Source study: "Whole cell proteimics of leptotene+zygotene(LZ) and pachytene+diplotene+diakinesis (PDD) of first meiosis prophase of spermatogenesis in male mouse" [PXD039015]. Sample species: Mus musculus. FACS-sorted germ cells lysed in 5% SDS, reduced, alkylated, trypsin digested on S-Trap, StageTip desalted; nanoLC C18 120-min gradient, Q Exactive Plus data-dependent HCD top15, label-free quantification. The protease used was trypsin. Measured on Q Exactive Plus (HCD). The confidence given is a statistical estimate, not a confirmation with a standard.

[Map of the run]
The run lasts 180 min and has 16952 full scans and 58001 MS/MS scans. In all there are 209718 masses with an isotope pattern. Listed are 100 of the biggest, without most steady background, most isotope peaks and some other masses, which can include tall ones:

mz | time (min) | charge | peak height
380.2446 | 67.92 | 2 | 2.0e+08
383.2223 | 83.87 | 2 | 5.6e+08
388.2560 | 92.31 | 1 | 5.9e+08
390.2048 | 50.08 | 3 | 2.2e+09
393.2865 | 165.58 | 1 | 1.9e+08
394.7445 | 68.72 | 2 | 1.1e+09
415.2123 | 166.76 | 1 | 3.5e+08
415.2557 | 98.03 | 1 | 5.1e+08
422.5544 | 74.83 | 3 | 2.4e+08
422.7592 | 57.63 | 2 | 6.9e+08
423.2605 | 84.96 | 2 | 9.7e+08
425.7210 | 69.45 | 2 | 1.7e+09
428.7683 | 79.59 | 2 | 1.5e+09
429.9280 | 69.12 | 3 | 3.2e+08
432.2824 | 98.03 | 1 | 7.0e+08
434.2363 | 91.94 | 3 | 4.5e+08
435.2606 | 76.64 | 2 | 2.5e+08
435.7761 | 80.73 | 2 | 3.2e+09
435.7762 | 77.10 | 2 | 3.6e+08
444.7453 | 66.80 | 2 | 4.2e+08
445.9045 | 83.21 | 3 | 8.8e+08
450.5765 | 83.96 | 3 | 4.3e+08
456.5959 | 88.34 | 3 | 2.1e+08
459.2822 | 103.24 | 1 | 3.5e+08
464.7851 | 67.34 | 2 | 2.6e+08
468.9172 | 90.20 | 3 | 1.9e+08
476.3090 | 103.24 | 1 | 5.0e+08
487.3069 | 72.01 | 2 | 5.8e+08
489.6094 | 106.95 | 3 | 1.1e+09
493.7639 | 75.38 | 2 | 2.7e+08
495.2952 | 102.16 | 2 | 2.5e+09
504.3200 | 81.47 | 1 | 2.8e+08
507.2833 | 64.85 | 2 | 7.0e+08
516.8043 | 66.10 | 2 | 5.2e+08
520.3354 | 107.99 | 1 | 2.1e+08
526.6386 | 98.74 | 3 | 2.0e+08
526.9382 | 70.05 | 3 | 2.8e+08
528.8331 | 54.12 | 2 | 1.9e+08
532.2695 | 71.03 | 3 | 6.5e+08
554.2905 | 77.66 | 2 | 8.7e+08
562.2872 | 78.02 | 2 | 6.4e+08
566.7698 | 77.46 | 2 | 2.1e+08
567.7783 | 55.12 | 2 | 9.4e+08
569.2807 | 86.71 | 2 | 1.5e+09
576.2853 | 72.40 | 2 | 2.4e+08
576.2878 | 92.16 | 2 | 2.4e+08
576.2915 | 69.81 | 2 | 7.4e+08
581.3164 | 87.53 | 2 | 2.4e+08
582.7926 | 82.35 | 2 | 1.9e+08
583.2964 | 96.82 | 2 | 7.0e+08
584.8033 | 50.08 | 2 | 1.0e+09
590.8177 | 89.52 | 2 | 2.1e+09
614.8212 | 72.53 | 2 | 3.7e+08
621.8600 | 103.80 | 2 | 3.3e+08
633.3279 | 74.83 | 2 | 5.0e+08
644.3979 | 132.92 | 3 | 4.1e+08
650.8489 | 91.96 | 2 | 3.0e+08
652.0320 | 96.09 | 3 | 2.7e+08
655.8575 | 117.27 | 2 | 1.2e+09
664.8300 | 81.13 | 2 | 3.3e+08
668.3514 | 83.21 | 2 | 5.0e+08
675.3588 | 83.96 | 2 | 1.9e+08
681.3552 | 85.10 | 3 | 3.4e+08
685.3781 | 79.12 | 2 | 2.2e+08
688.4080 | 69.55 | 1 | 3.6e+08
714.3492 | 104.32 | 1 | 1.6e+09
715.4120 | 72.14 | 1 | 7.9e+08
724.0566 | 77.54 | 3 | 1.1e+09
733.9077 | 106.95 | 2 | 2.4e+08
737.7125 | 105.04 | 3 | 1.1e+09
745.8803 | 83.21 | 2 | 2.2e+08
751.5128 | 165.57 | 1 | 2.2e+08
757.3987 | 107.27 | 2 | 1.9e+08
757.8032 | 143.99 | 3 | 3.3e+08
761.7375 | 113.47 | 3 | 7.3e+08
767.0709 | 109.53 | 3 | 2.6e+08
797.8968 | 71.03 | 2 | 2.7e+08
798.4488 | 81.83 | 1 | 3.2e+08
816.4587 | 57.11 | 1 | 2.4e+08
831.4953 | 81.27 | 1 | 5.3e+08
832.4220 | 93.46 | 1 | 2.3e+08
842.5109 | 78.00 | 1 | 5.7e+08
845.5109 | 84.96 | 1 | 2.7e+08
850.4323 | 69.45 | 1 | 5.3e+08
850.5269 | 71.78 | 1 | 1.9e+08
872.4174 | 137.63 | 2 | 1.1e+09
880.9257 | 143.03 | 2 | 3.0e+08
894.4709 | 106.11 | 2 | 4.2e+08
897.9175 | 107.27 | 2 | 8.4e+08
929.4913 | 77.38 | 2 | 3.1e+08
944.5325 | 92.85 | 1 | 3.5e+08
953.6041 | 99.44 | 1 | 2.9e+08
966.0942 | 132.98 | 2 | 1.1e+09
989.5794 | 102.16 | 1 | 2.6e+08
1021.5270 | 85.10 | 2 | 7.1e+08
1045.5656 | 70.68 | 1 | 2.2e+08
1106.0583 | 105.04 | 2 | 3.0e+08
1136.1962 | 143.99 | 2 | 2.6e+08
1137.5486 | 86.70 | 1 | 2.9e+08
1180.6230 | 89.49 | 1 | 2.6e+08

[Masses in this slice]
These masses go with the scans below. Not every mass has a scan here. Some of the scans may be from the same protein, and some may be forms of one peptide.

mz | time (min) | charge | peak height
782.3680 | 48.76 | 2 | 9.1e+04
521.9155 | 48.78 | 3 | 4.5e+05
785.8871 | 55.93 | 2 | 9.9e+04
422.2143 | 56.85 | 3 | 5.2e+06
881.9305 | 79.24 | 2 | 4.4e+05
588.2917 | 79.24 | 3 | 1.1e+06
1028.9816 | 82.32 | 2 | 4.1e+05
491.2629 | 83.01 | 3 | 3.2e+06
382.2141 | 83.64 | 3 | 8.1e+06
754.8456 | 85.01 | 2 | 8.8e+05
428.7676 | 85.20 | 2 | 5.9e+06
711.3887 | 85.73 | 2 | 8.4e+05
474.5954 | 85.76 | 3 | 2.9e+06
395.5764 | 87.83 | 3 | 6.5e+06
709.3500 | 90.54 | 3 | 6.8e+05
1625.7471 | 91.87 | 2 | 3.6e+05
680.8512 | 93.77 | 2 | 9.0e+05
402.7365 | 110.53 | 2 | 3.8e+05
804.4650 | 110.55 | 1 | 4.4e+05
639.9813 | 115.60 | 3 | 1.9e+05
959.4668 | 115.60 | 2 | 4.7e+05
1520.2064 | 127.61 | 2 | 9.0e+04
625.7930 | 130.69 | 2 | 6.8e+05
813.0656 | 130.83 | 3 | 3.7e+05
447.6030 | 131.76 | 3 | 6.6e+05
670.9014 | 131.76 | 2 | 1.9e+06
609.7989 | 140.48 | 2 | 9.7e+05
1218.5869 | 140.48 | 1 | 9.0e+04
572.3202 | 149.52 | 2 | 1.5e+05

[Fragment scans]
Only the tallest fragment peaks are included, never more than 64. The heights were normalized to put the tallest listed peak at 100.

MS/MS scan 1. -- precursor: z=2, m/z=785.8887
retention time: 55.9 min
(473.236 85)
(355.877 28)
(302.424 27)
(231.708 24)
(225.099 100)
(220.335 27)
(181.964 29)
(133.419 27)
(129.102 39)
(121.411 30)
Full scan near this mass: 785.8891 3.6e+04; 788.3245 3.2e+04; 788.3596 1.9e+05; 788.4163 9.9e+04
Annotation: 129.10 [y1-H2O], 225.10 [b2], 473.24 [y4]
Likeliest peptide: SHFEANNGKLPDNK
Chance of being right: 60%

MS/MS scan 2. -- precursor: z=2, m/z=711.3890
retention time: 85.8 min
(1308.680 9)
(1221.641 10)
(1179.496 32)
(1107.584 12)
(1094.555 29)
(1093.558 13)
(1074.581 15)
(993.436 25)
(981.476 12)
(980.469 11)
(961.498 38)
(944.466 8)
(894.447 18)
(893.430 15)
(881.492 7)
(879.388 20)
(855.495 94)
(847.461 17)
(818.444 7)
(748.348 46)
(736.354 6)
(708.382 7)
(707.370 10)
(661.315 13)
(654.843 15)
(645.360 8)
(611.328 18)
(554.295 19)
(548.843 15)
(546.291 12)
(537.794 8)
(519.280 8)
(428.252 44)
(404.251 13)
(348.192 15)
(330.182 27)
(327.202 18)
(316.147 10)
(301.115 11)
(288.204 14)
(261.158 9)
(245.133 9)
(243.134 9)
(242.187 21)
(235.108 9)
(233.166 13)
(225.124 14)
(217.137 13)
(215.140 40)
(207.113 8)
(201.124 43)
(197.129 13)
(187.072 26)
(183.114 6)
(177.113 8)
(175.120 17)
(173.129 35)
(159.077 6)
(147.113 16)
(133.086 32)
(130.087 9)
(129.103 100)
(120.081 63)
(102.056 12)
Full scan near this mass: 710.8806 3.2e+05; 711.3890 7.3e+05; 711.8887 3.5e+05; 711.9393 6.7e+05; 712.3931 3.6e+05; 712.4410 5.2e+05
Annotation: 102.06 [immonium E], 120.08 [immonium F], 129.10 [y1-H2O], 130.09 [y1-NH3], 147.11 [y1], 173.13 [a2], 183.11 [b2-H2O], 201.12 [b2], 330.18 [b3-H2O], 348.19 [b3], 404.25 [y3], 519.28 [y4], 537.79 [y9 2+], 611.33 [y10 2+], 654.84 [y11 2+], 847.46 [y7], 944.47 [y8-NH3], 961.50 [y8], 1074.58 [y9], 1221.64 [y10], 1308.68 [y11]
Likeliest peptide: ISFLNSQIDKEK
Chance of being right: 99%

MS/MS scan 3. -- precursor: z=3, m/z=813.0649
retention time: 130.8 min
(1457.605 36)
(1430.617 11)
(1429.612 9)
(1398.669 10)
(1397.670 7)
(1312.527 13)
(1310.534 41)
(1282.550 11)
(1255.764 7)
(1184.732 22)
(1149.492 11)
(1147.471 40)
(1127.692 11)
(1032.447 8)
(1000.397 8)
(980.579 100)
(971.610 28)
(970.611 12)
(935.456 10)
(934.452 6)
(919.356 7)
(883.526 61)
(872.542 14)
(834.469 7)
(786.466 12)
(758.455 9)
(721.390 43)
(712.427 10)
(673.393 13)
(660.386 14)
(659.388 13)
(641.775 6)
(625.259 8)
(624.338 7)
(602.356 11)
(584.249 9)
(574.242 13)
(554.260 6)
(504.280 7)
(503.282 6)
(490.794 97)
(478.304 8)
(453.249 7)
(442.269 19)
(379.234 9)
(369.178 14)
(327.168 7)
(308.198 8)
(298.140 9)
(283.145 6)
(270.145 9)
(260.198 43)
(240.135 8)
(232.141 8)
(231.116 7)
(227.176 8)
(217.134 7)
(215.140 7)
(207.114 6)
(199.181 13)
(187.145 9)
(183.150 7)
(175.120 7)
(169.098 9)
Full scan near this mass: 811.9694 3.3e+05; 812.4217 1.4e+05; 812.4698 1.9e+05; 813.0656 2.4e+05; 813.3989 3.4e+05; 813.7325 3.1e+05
Annotation: 207.11 [a2], 260.20 [y2], 308.20 [int. PPL], 379.23 [int. PPLA], 442.27 [y8 2+], 478.30 [int. PPLAV], 490.79 [y9 2+], 503.28 [y4], 574.24 [b9 2+], 584.25 [int. HW(diox)LD], 602.36 [y5], 624.34 [int. PLAVQD], 673.39 [y6], 786.47 [y7], 883.53 [y8], 919.36 [b7], 980.58 [y9], 1032.45 [b8], 1147.47 [b9], 1310.53 [b10], 1429.61 [a11], 1430.62 [a11 13C], 1457.61 [b11]
Likeliest peptide: FSEAEHW(diox)LDYFPPLAVQDLK
Chance of being right: 80%

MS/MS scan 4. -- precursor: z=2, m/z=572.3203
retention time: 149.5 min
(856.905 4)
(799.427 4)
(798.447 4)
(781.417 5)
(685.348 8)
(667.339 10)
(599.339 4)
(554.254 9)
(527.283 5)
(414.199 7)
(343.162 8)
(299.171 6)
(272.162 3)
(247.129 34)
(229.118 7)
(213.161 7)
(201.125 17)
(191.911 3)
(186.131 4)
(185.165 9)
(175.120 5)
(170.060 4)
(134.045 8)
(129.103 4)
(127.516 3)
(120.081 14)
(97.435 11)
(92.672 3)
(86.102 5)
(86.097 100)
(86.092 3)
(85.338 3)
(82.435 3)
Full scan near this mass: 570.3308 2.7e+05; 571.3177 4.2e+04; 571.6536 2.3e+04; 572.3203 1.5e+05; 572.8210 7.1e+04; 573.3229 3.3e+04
Annotation: 86.10 [immonium L/I], 134.05 [y1], 185.17 [int. LV-CO], 201.13 [a2], 213.16 [int. LV], 229.12 [b2], 247.13 [y2], 272.16 [int. ALS], 299.17 [int. LNA], 343.16 [b3], 414.20 [b4], 527.28 [b5], 599.34 [y6-H2O], 667.34 [b7-H2O], 685.35 [b7], 781.42 [b8-NH3], 798.45 [b8]
Likeliest peptide: DLNALSALVLD
Chance of being right: 99%

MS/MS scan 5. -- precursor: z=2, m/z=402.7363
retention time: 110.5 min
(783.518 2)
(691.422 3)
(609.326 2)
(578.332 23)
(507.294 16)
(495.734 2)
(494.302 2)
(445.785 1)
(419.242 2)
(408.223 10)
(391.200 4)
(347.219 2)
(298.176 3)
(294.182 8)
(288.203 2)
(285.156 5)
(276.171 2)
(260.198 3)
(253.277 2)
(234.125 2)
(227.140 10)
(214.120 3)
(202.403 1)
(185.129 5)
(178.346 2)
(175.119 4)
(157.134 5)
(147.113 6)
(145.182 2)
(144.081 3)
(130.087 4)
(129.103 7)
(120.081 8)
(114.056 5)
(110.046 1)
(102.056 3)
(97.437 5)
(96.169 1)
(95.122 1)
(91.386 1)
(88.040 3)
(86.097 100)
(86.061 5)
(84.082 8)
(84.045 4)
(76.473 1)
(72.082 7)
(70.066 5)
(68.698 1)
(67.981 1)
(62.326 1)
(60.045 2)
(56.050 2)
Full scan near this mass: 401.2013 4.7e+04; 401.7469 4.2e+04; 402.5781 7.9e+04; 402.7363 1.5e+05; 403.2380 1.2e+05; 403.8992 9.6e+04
Annotation: 72.08 [immonium V], 84.08 [immonium K-NH3], 86.06 [a1], 86.10 [immonium L/I], 114.06 [b1], 120.08 [immonium F], 129.10 [y1-H2O], 130.09 [y1-NH3], 147.11 [y1], 157.13 [int. LA-CO], 185.13 [int. LA], 214.12 [int. VN], 227.14 [b2], 276.17 [y2-H2O], 285.16 [int. AVN], 294.18 [y2], 298.18 [b3], 391.20 [y3-NH3], 408.22 [y3], 507.29 [y4], 578.33 [y5], 691.42 [y6]
Likeliest peptide: (ac)-ALAVNFK
Chance of being right: 99%

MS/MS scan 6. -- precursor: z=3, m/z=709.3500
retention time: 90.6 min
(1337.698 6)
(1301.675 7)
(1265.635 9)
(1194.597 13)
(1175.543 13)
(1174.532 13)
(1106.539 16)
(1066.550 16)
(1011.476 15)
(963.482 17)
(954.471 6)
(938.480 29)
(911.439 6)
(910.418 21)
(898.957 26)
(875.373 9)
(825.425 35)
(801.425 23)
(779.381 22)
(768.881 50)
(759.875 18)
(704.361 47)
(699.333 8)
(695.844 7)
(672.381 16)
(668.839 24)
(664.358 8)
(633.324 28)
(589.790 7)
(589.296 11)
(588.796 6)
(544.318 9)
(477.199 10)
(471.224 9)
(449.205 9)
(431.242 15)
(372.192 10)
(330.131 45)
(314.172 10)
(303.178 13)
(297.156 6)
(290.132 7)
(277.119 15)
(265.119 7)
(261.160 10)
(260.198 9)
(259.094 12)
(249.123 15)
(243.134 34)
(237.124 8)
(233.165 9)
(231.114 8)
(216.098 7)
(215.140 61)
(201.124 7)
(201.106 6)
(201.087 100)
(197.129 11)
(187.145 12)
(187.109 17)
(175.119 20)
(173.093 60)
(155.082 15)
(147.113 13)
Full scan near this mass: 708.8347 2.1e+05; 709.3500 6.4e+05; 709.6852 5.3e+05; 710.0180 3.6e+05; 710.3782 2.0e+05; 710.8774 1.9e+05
Annotation: 173.09 [a2], 175.12 [y1], 201.09 [b2], 215.14 [int. LE-CO], 233.17 [int. FL-CO], 243.13 [int. LE], 249.12 [int. EF-CO], 259.09 [int. EE], 261.16 [int. FL], 277.12 [int. EF], 303.18 [y2], 314.17 [int. LEA], 330.13 [b3], 431.24 [y3], 449.21 [a4], 477.20 [b4], 544.32 [y4], 588.80 [y9-H2O 2+], 589.30 [y9-NH3 2+], 633.32 [y10 2+], 668.84 [y11 2+], 672.38 [y5], 695.84 [y12-NH3 2+], 704.36 [y12 2+], 759.88 [y13-H2O 2+], 768.88 [y13 2+], 801.43 [y6], 825.43 [y14 2+], 898.96 [y15 2+], 938.48 [y7], 954.47 [y16-H2O 2+], 963.48 [y16 2+], 1066.55 [y8], 1194.60 [y9], 1265.64 [y10]
Likeliest peptide: AEEFLEAAAQQHEQLQQR
Chance of being right: 99%

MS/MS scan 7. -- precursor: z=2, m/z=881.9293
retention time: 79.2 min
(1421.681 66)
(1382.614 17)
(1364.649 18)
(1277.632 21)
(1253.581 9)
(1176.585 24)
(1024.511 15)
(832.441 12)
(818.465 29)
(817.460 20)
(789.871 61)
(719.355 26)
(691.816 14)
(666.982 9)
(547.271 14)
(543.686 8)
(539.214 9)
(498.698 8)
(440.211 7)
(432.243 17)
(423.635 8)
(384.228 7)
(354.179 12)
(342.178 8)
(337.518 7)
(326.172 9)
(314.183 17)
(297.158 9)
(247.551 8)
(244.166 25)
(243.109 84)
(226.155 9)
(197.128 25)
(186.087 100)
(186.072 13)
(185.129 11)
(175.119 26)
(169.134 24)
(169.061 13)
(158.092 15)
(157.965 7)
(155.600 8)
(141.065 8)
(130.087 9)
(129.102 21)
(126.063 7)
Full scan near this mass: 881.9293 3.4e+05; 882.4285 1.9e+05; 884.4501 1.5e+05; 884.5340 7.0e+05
Annotation: 129.10 [y1-H2O], 130.09 [y1-NH3], 158.09 [a2], 169.06 [b2-NH3], 186.09 [b2], 226.16 [y2-H2O], 243.11 [b3], 244.17 [y2], 314.18 [a4], 342.18 [b4], 432.24 [y4], 547.27 [y5], 719.36 [y7], 832.44 [y8], 1176.59 [y11], 1277.63 [y12], 1364.65 [y13], 1421.68 [y14]
Likeliest peptide: NAGVGSTTNELTADSTPK
Chance of being right: 99%

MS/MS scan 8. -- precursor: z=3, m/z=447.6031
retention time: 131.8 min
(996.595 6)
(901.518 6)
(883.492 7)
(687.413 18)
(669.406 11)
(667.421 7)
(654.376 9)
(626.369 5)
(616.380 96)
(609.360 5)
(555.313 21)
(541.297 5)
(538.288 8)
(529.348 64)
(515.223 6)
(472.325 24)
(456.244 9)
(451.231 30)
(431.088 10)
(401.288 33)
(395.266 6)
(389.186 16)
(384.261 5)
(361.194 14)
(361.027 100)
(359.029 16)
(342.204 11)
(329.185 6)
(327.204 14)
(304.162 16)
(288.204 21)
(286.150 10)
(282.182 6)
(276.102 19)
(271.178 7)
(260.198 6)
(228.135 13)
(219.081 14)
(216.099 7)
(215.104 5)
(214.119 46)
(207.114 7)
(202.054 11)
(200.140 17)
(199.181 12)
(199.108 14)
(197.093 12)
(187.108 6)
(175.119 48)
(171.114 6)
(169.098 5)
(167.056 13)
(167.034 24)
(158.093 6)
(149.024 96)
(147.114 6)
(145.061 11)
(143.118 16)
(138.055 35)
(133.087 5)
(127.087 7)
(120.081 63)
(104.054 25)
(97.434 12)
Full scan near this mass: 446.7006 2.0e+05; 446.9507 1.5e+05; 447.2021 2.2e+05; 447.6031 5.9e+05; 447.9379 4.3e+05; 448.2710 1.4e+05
Annotation: 158.09 [y1-NH3], 175.12 [y1], 197.09 [b2-NH3], 214.12 [b2], 216.10 [int. ASG], 271.18 [y2-NH3], 288.20 [y2], 327.20 [b3], 329.19 [int. SGAL], 342.20 [int. ILD], 384.26 [y3-NH3], 401.29 [y3], 456.24 [int. NILD], 472.33 [y4], 529.35 [y5], 538.29 [b5-NH3], 555.31 [b5], 616.38 [y6], 654.38 [b6], 669.41 [y7-H2O], 687.41 [y7], 883.49 [y9-H2O], 901.52 [y9], 996.60 [y10-H2O]
Likeliest peptide: VNILDVASGALLR
Chance of being right: 99%

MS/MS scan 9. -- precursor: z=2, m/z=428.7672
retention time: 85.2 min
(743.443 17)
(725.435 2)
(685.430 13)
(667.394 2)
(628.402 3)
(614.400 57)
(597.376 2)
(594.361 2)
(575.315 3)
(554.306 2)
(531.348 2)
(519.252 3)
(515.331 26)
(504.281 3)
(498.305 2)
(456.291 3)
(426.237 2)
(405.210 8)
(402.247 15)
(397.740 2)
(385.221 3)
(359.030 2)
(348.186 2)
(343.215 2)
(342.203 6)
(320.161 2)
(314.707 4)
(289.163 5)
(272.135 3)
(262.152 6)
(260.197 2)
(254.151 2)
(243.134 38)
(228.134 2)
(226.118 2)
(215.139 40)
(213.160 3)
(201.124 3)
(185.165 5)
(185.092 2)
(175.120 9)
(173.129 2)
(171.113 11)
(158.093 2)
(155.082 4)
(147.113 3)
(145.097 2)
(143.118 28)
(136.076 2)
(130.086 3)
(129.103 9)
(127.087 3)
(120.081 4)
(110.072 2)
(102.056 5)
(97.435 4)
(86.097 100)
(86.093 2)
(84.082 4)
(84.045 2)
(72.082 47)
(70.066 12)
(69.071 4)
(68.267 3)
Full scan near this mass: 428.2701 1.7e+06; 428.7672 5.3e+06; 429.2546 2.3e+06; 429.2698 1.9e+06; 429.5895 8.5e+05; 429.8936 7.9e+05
Annotation: 72.08 [immonium V], 84.05 [immonium E-H2O], 86.10 [immonium L/I], 102.06 [immonium E], 158.09 [y1-NH3], 175.12 [y1], 185.17 [int. VL-CO], 213.16 [int. VL], 215.14 [a2], 228.13 [int. IN], 243.13 [b2], 272.14 [y2-NH3], 289.16 [y2], 342.20 [b3], 385.22 [y3-NH3], 402.25 [y3], 498.31 [y4-NH3], 515.33 [y4], 597.38 [y5-NH3], 614.40 [y5], 725.44 [y6-H2O], 743.44 [y6]
Likeliest peptide: IEVLINR
Chance of being right: 99%

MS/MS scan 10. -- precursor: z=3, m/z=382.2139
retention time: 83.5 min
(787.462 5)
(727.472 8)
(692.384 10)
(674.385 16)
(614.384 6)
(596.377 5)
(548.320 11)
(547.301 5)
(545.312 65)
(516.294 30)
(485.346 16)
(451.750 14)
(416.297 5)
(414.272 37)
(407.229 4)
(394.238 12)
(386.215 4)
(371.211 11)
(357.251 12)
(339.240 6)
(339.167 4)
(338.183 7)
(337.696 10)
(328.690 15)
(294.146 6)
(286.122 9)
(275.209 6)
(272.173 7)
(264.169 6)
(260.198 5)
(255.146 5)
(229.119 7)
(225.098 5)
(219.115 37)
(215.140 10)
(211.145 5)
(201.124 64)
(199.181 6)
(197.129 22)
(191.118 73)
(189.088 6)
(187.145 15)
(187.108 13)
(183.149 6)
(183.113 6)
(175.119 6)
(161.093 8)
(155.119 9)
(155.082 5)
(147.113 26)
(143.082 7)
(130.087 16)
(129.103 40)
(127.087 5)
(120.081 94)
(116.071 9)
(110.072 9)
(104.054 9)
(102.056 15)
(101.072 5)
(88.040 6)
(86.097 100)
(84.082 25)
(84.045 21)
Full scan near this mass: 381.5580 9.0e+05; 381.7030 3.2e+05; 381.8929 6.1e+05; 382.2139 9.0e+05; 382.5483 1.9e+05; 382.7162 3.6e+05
Annotation: 84.05 [immonium E-H2O], 84.08 [immonium K-NH3], 86.10 [immonium L/I], 88.04 [immonium D], 102.06 [a1], 129.10 [y1-H2O], 130.09 [y1-NH3], 147.11 [y1], 215.14 [a2], 328.69 [y5-H2O 2+], 337.70 [y5 2+], 394.24 [y6 2+], 451.75 [y7 2+], 674.39 [y5], 787.46 [y6]
Likeliest peptide: ELDLLREEK
Chance of being right: 99%

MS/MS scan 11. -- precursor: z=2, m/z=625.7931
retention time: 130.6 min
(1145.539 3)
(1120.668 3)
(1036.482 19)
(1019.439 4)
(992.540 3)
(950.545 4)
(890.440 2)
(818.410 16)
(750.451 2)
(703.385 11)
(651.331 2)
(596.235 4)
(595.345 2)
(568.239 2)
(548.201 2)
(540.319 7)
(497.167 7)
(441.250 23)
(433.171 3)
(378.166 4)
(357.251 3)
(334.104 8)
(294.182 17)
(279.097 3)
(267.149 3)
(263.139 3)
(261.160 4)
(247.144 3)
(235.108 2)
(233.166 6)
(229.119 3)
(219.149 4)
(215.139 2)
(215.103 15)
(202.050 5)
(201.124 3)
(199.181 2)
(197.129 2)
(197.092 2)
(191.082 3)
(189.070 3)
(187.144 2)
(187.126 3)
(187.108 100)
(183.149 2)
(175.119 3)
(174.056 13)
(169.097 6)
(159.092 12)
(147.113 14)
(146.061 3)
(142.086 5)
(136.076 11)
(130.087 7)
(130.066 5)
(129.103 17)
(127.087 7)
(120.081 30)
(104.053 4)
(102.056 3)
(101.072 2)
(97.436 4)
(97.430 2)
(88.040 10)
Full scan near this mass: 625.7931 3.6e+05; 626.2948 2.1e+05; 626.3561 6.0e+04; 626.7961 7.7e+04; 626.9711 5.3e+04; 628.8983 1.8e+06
Annotation: 88.04 [a1], 120.08 [immonium F], 129.10 [y1-H2O], 130.09 [y1-NH3], 136.08 [immonium Y], 147.11 [y1], 159.09 [immonium W], 187.11 [a2], 197.09 [b2-H2O], 215.10 [b2], 219.15 [int. VF-CO], 247.14 [int. VF], 263.14 [int. YV], 279.10 [int. DY], 294.18 [y2], 334.10 [int. W(diox)D], 378.17 [int. DYV], 433.17 [b3], 441.25 [y3], 497.17 [int. W(diox)DY], 540.32 [y4], 548.20 [b4], 596.24 [int. VW(diox)DY], 703.39 [y5], 818.41 [y6], 1036.48 [y7]
Likeliest peptide: DVW(diox)DYVFFK
Chance of being right: 90%

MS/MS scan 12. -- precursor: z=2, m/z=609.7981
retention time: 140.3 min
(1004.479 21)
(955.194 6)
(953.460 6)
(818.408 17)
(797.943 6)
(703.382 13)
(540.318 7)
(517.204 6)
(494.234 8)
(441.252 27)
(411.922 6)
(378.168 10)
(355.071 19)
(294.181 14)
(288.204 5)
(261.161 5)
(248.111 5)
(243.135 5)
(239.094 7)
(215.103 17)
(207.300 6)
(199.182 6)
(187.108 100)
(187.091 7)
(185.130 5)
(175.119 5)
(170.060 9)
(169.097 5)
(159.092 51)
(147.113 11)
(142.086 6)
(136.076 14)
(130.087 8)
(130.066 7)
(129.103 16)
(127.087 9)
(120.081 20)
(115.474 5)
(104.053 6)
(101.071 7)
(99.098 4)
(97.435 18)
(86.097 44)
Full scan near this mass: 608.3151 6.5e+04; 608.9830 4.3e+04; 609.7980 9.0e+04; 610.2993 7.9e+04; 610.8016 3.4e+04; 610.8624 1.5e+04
Compared with scan 11, the neutral mass is about 31.99 Da lighter. Shared peaks include scan 11's b2, y1, y2, y3, y4, y5 and y6. Moved by the same mass: that scan's y7 to 1004.48.
Annotation: 120.08 [immonium F], 129.10 [y1-H2O], 130.09 [y1-NH3], 136.08 [immonium Y], 147.11 [y1], 159.09 [immonium W], 187.11 [a2], 215.10 [b2], 294.18 [y2], 378.17 [int. DYV], 441.25 [y3], 494.23 [y7-NH3 2+], 540.32 [y4], 703.38 [y5], 818.41 [y6], 1004.48 [y7]
Likeliest peptide: DVWDYVFFK
Chance of being right: 99%

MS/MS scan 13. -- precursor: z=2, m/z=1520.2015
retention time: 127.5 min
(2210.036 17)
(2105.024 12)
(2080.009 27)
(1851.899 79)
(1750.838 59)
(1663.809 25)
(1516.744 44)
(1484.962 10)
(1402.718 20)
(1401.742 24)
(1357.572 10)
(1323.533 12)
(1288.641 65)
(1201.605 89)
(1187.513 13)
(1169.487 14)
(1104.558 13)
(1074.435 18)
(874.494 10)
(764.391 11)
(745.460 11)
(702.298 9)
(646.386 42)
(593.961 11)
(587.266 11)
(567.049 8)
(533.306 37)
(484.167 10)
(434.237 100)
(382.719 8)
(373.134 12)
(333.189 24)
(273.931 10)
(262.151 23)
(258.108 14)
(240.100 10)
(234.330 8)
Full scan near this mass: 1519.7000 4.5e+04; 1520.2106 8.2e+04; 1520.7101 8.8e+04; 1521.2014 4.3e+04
Annotation: 240.10 [int. EQ-H2O], 258.11 [int. EQ], 262.15 [y2], 333.19 [y3], 373.13 [int. QED], 434.24 [y4], 533.31 [y5], 587.27 [b5], 646.39 [y6], 702.30 [b6], 745.46 [y7], 874.49 [y8], 1074.44 [b9], 1104.56 [y10], 1169.49 [b10-H2O], 1187.51 [b10], 1201.61 [y11], 1288.64 [y12], 1357.57 [b12-H2O], 1401.74 [y13], 1516.74 [y14], 1663.81 [y15], 1750.84 [y16], 1851.90 [y17], 2080.01 [y19]
Likeliest peptide: SLEQEDQEDITSFDLSPDDEVLVTASR via the M+1 peak
Chance of being right: 99%

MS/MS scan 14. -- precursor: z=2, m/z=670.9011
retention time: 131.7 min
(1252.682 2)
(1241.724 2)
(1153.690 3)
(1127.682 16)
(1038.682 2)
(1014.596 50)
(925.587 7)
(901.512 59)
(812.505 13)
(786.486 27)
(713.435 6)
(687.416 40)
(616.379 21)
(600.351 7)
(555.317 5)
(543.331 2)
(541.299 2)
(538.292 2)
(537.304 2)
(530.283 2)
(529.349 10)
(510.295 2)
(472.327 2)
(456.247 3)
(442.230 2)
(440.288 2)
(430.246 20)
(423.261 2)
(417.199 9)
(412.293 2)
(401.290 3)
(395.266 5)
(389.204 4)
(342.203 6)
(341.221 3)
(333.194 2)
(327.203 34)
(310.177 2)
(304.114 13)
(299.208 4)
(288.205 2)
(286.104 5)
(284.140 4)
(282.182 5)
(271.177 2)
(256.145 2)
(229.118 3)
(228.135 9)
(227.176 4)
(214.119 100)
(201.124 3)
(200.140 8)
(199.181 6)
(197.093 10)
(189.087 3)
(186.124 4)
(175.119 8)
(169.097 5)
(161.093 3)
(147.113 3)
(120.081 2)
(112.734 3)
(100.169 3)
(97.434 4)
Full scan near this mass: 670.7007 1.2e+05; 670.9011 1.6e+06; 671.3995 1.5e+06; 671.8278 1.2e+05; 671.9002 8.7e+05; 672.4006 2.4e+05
Same neutral mass as scan 8, at another charge and at about the same time. The peaks in common include that scan's y1, y2, y3, y4, y5, y6, y7 and y9.
Annotation: 175.12 [y1], 186.12 [a2], 197.09 [b2-NH3], 199.18 [int. IL-CO], 200.14 [int. NI-CO], 201.12 [int. LD-CO], 214.12 [b2], 227.18 [int. IL], 228.14 [int. NI], 229.12 [int. LD], 271.18 [y2-NH3], 288.21 [y2], 299.21 [a3], 310.18 [b3-NH3], 327.20 [b3], 341.22 [int. NIL], 342.20 [int. ILD], 401.29 [y3], 412.29 [a4], 423.26 [b4-NH3], 440.29 [b4], 456.25 [int. NILD], 472.33 [y4], 529.35 [y5], 537.30 [b5-H2O], 538.29 [b5-NH3], 555.32 [b5], 616.38 [y6], 687.42 [y7], 786.49 [y8], 901.51 [y9], 1014.60 [y10], 1127.68 [y11], 1241.72 [y12]
Likeliest peptide: VNILDVASGALLR
Chance of being right: 99%
Likely also present: TSDLIVLGLPWK, charge 2, m/z 671.40; its peaks: 147.11 [y1], 189.09 [b2], 304.11 [b3], 333.19 [y2], 417.20 [b4], 430.25 [y3], 530.28 [b5], 543.33 [y4], 600.35 [y5], 713.44 [y6], 812.51 [y7], 925.59 [y8]

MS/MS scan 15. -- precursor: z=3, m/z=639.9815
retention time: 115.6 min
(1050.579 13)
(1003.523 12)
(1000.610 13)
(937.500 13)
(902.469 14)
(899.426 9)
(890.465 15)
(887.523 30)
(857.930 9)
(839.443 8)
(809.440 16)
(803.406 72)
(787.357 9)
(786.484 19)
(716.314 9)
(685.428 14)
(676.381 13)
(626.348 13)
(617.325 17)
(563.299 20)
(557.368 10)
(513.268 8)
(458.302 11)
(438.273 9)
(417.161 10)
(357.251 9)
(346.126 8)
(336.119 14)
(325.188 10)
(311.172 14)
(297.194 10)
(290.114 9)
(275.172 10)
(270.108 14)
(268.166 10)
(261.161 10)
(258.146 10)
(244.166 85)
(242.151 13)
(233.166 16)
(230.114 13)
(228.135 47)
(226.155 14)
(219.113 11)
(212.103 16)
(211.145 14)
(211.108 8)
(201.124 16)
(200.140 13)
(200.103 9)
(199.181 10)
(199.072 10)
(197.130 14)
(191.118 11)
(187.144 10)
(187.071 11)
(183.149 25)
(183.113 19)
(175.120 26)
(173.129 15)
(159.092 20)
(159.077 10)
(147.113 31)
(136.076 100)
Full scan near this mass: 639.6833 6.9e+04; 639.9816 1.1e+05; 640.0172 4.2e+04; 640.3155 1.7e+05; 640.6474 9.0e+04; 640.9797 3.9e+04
Annotation: 147.11 [y1], 159.08 [b2], 159.09 [immonium W], 258.15 [y2-NH3], 270.11 [b3-H2O], 275.17 [y2], 346.13 [int. SEE], 417.16 [b4], 617.33 [y5], 716.31 [b7], 787.36 [b8], 803.41 [y6], 902.47 [y7], 1003.52 [y8]
Likeliest peptide: ASEELGEAQTVWDNLQK
Chance of being right: 99%

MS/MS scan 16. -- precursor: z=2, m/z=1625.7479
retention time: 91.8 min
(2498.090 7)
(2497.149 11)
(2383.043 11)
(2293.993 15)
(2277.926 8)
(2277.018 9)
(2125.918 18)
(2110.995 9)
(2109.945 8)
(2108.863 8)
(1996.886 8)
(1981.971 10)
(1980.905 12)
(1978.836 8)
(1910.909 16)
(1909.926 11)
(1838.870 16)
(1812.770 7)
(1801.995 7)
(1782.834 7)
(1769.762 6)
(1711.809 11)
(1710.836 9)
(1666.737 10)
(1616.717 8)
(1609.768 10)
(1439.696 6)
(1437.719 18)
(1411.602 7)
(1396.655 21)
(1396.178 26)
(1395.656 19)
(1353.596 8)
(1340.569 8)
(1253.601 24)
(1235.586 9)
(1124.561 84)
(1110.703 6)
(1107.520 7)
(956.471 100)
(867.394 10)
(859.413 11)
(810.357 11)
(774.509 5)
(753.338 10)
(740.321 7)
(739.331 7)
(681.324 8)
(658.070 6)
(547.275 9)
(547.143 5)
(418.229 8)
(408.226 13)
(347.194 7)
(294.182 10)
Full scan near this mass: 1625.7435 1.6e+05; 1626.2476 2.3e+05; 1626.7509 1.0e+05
Annotation: 294.18 [int. PPV], 347.19 [y3], 408.23 [int. PPVN], 418.23 [y4], 547.28 [y5], 753.34 [b8], 859.41 [y8], 867.39 [b9], 956.47 [y9], 1107.52 [y11-NH3], 1124.56 [y11], 1235.59 [y12-H2O], 1253.60 [y12], 1340.57 [b14], 1395.66 [y29 2+], 1411.60 [b15], 1437.72 [y14], 1609.77 [y16], 1616.72 [p-NH3 2+], 1710.84 [y17], 1812.77 [b20], 1838.87 [y19], 1909.93 [y20], 1978.84 [b22-H2O], 1996.89 [b22], 2108.86 [b23-NH3], 2125.92 [b23], 2277.02 [b25-NH3], 2293.99 [b25], 2383.04 [y25], 2497.15 [y26]
Likeliest peptide: GEGESPPVNGTDEAAGATGDAIEPAPPSQEAEAK via the M+1 peak
Chance of being right: 90%

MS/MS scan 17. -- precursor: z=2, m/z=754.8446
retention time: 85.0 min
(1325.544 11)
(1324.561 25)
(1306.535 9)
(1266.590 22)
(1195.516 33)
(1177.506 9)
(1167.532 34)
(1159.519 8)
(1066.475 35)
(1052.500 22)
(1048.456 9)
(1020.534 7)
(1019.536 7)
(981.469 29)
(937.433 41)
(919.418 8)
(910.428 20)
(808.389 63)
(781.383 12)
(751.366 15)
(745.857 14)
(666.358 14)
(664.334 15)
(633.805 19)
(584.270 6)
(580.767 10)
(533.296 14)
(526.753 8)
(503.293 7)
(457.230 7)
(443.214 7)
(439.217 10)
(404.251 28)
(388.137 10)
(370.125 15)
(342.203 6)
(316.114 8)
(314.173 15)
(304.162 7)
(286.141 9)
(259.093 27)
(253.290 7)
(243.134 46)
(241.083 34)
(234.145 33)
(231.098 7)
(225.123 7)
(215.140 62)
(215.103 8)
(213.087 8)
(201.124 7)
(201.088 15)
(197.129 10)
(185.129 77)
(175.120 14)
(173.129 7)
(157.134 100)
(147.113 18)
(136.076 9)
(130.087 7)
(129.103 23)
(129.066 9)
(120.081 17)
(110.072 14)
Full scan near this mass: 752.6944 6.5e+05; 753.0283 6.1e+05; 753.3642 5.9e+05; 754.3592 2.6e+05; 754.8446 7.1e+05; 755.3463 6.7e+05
Annotation: 129.10 [y1-H2O], 130.09 [y1-NH3], 147.11 [y1], 157.13 [a2], 173.13 [int. LS-CO], 185.13 [b2], 201.12 [int. LS], 215.14 [int. LE-CO], 225.12 [int. LE-H2O], 231.10 [int. EE-CO], 234.15 [y2], 241.08 [int. EE-H2O], 243.13 [int. LE], 259.09 [int. EE], 314.17 [b3], 316.11 [int. EEG], 370.13 [int. EEE-H2O], 388.14 [int. EEE], 404.25 [y4], 443.21 [b4], 533.30 [y5], 664.33 [y6], 751.37 [y7], 808.39 [y8], 919.42 [y9-H2O], 937.43 [y9], 1048.46 [y10-H2O], 1066.48 [y10], 1177.51 [y11-H2O], 1195.52 [y11], 1324.56 [y12]
Likeliest peptide: ALEEEEGSMEGLSK
Chance of being right: 99%

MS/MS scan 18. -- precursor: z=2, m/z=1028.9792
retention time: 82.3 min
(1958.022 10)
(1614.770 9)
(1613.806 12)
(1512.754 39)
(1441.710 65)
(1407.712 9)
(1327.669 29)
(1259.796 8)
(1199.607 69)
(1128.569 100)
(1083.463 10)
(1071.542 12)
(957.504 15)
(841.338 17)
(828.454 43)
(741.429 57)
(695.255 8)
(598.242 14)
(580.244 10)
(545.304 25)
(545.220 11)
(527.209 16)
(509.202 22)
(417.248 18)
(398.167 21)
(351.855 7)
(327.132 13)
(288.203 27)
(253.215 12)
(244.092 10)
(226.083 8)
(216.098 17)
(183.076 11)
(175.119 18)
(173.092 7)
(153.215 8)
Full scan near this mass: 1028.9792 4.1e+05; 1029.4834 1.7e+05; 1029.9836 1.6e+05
Annotation: 173.09 [a2], 175.12 [y1], 183.08 [b2-H2O], 216.10 [int. NT], 226.08 [int. EN-H2O], 244.09 [int. EN], 288.20 [y2], 417.25 [y3], 527.21 [b5-H2O], 545.22 [b5], 545.30 [y4], 598.24 [b6-H2O], 741.43 [y6], 828.45 [y7], 841.34 [b8-NH3], 957.50 [y8], 1071.54 [y9], 1128.57 [y10], 1199.61 [y11], 1327.67 [y12], 1441.71 [y13], 1512.75 [y14], 1613.81 [y15]
Likeliest peptide: EAENTANQAGNESPVQELR
Chance of being right: 90%

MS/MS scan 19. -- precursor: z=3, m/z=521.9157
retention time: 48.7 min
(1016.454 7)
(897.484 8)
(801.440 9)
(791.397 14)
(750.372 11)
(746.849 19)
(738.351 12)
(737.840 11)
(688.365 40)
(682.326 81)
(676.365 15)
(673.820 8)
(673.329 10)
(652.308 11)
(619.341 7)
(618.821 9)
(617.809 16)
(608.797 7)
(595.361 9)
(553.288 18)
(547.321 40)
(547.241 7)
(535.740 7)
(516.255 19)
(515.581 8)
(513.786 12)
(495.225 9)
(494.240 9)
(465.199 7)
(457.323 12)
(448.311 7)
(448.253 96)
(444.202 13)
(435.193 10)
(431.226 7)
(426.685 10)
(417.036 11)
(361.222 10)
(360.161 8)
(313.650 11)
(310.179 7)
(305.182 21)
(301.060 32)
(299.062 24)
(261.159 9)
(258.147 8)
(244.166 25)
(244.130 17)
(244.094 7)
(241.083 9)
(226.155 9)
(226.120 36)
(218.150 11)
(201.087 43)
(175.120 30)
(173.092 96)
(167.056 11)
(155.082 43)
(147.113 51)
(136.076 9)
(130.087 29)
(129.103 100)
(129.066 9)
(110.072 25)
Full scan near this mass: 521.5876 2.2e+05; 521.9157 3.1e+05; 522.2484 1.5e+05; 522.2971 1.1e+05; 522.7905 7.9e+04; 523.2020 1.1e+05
Annotation: 129.10 [y1-H2O], 130.09 [y1-NH3], 147.11 [y1], 173.09 [a2], 201.09 [b2], 218.15 [y2], 305.18 [y3], 310.18 [y6 2+], 553.29 [y10 2+], 608.80 [y11-H2O 2+], 617.81 [y11 2+], 619.34 [y6], 673.33 [y12-H2O 2+], 673.82 [y12-NH3 2+], 682.33 [y12 2+], 737.84 [y13-H2O 2+], 746.85 [y13 2+]
Likeliest peptide: AEEENRSENSLSAK
Chance of being right: 99%

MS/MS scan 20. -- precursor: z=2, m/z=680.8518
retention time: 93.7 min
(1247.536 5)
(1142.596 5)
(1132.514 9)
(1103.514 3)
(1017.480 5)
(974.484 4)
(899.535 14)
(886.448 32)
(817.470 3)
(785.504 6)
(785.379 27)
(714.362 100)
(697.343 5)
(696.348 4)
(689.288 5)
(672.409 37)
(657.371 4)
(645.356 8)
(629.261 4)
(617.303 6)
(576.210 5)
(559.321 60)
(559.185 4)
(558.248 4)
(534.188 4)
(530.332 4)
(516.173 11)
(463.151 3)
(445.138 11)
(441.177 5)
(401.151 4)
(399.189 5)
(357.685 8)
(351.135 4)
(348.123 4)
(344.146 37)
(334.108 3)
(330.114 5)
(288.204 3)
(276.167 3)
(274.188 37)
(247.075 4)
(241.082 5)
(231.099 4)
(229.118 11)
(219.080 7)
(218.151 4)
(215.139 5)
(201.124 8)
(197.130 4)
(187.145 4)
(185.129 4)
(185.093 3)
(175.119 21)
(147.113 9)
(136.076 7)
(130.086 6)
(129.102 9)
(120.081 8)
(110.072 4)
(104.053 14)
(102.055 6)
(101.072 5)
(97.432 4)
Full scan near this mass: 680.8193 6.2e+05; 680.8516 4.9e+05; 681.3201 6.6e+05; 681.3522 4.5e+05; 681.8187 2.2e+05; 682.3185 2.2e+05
Annotation: 101.07 [immonium Q], 104.05 [immonium M], 175.12 [y1], 219.08 [b2], 276.17 [y2], 334.11 [b3], 445.14 [b4-NH3], 559.19 [b5-NH3], 559.32 [y5], 576.21 [b5], 672.41 [y6], 689.29 [b6], 899.54 [y8]
Likeliest peptide: MSDQNIIPSVTR
Chance of being right: 99%
Likely also present: IDDMTAPPMDVR, charge 2, m/z 680.82; its peaks: 229.12 [b2], 274.19 [y2], 344.15 [b3], 714.36 [y6], 886.45 [y8], 1132.51 [y10], 1247.54 [y11]

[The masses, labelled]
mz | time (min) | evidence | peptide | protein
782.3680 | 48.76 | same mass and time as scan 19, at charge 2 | AEEENRSENSLSAK | Gigyf2
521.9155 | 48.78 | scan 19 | AEEENRSENSLSAK | Gigyf2
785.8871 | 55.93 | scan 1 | SHFEANNGKLPDNK (uncertain) | Lars1, if the peptide is right
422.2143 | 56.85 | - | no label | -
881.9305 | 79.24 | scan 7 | NAGVGSTTNELTADSTPK | N4bp1
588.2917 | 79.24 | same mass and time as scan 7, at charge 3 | NAGVGSTTNELTADSTPK | N4bp1
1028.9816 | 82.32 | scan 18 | EAENTANQAGNESPVQELR | Wdr44
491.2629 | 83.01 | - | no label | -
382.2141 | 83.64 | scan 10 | ELDLLREEK | Syce1
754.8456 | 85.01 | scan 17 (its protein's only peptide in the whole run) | ALEEEEGSMEGLSK | Dus1l (rests on one peptide)
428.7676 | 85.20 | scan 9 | IEVLINR | Syce1
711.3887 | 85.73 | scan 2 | ISFLNSQIDKEK | Syce1
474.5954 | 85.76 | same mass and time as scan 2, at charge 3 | ISFLNSQIDKEK | Syce1
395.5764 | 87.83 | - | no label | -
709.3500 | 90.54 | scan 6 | AEEFLEAAAQQHEQLQQR | Syce1
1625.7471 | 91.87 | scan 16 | GEGESPPVNGTDEAAGATGDAIEPAPPSQEAEAK via the M+1 peak | Marcksl1
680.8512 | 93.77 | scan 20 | MSDQNIIPSVTR | Gigyf2
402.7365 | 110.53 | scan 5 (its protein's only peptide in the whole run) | (ac)-ALAVNFK | Nxt2 (rests on one peptide)
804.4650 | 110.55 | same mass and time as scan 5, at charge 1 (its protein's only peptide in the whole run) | (ac)-ALAVNFK | Nxt2 (rests on one peptide)
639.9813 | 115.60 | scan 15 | ASEELGEAQTVWDNLQK | Syce1
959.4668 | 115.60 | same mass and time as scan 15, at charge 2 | ASEELGEAQTVWDNLQK | Syce1
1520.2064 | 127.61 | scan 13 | SLEQEDQEDITSFDLSPDDEVLVTASR via the M+1 peak | Tbl3
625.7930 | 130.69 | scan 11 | DVW(diox)DYVFFK | Lars1
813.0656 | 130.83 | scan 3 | FSEAEHW(diox)LDYFPPLAVQDLK (uncertain) | Lars1, if the peptide is right
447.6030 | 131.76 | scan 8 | VNILDVASGALLR | Tbl3
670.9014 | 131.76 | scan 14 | VNILDVASGALLR | Tbl3
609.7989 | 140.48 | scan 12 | DVWDYVFFK | Lars1
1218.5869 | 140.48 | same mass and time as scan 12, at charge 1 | DVWDYVFFK | Lars1
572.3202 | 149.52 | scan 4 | DLNALSALVLD | N4bp1

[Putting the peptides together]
- Scans 2, 6, 9, 10 and 15: 5 peptides of Synaptonemal complex central element protein 1 (Syce1, Q9D495). These scans cover residues 55-61, 72-97, 139-150 and 252-269 of its 329 residues.
- Scans 4 and 7: 2 peptides of NEDD4-binding protein 1 (N4bp1, Q6A037). These scans cover residues 410-427 and 883-893 of its 893 residues.
- Scans 8, 13 and 14: 2 peptides of Transducin beta-like protein 3 (Tbl3, Q8C4J7). These scans cover residues 47-86 of its 801 residues.
- Scans 19 and 20: 2 peptides of GRB10-interacting GYF protein 2 (Gigyf2, Q6Y7W8). These scans cover residues 409-422 and 671-682 of its 1291 residues.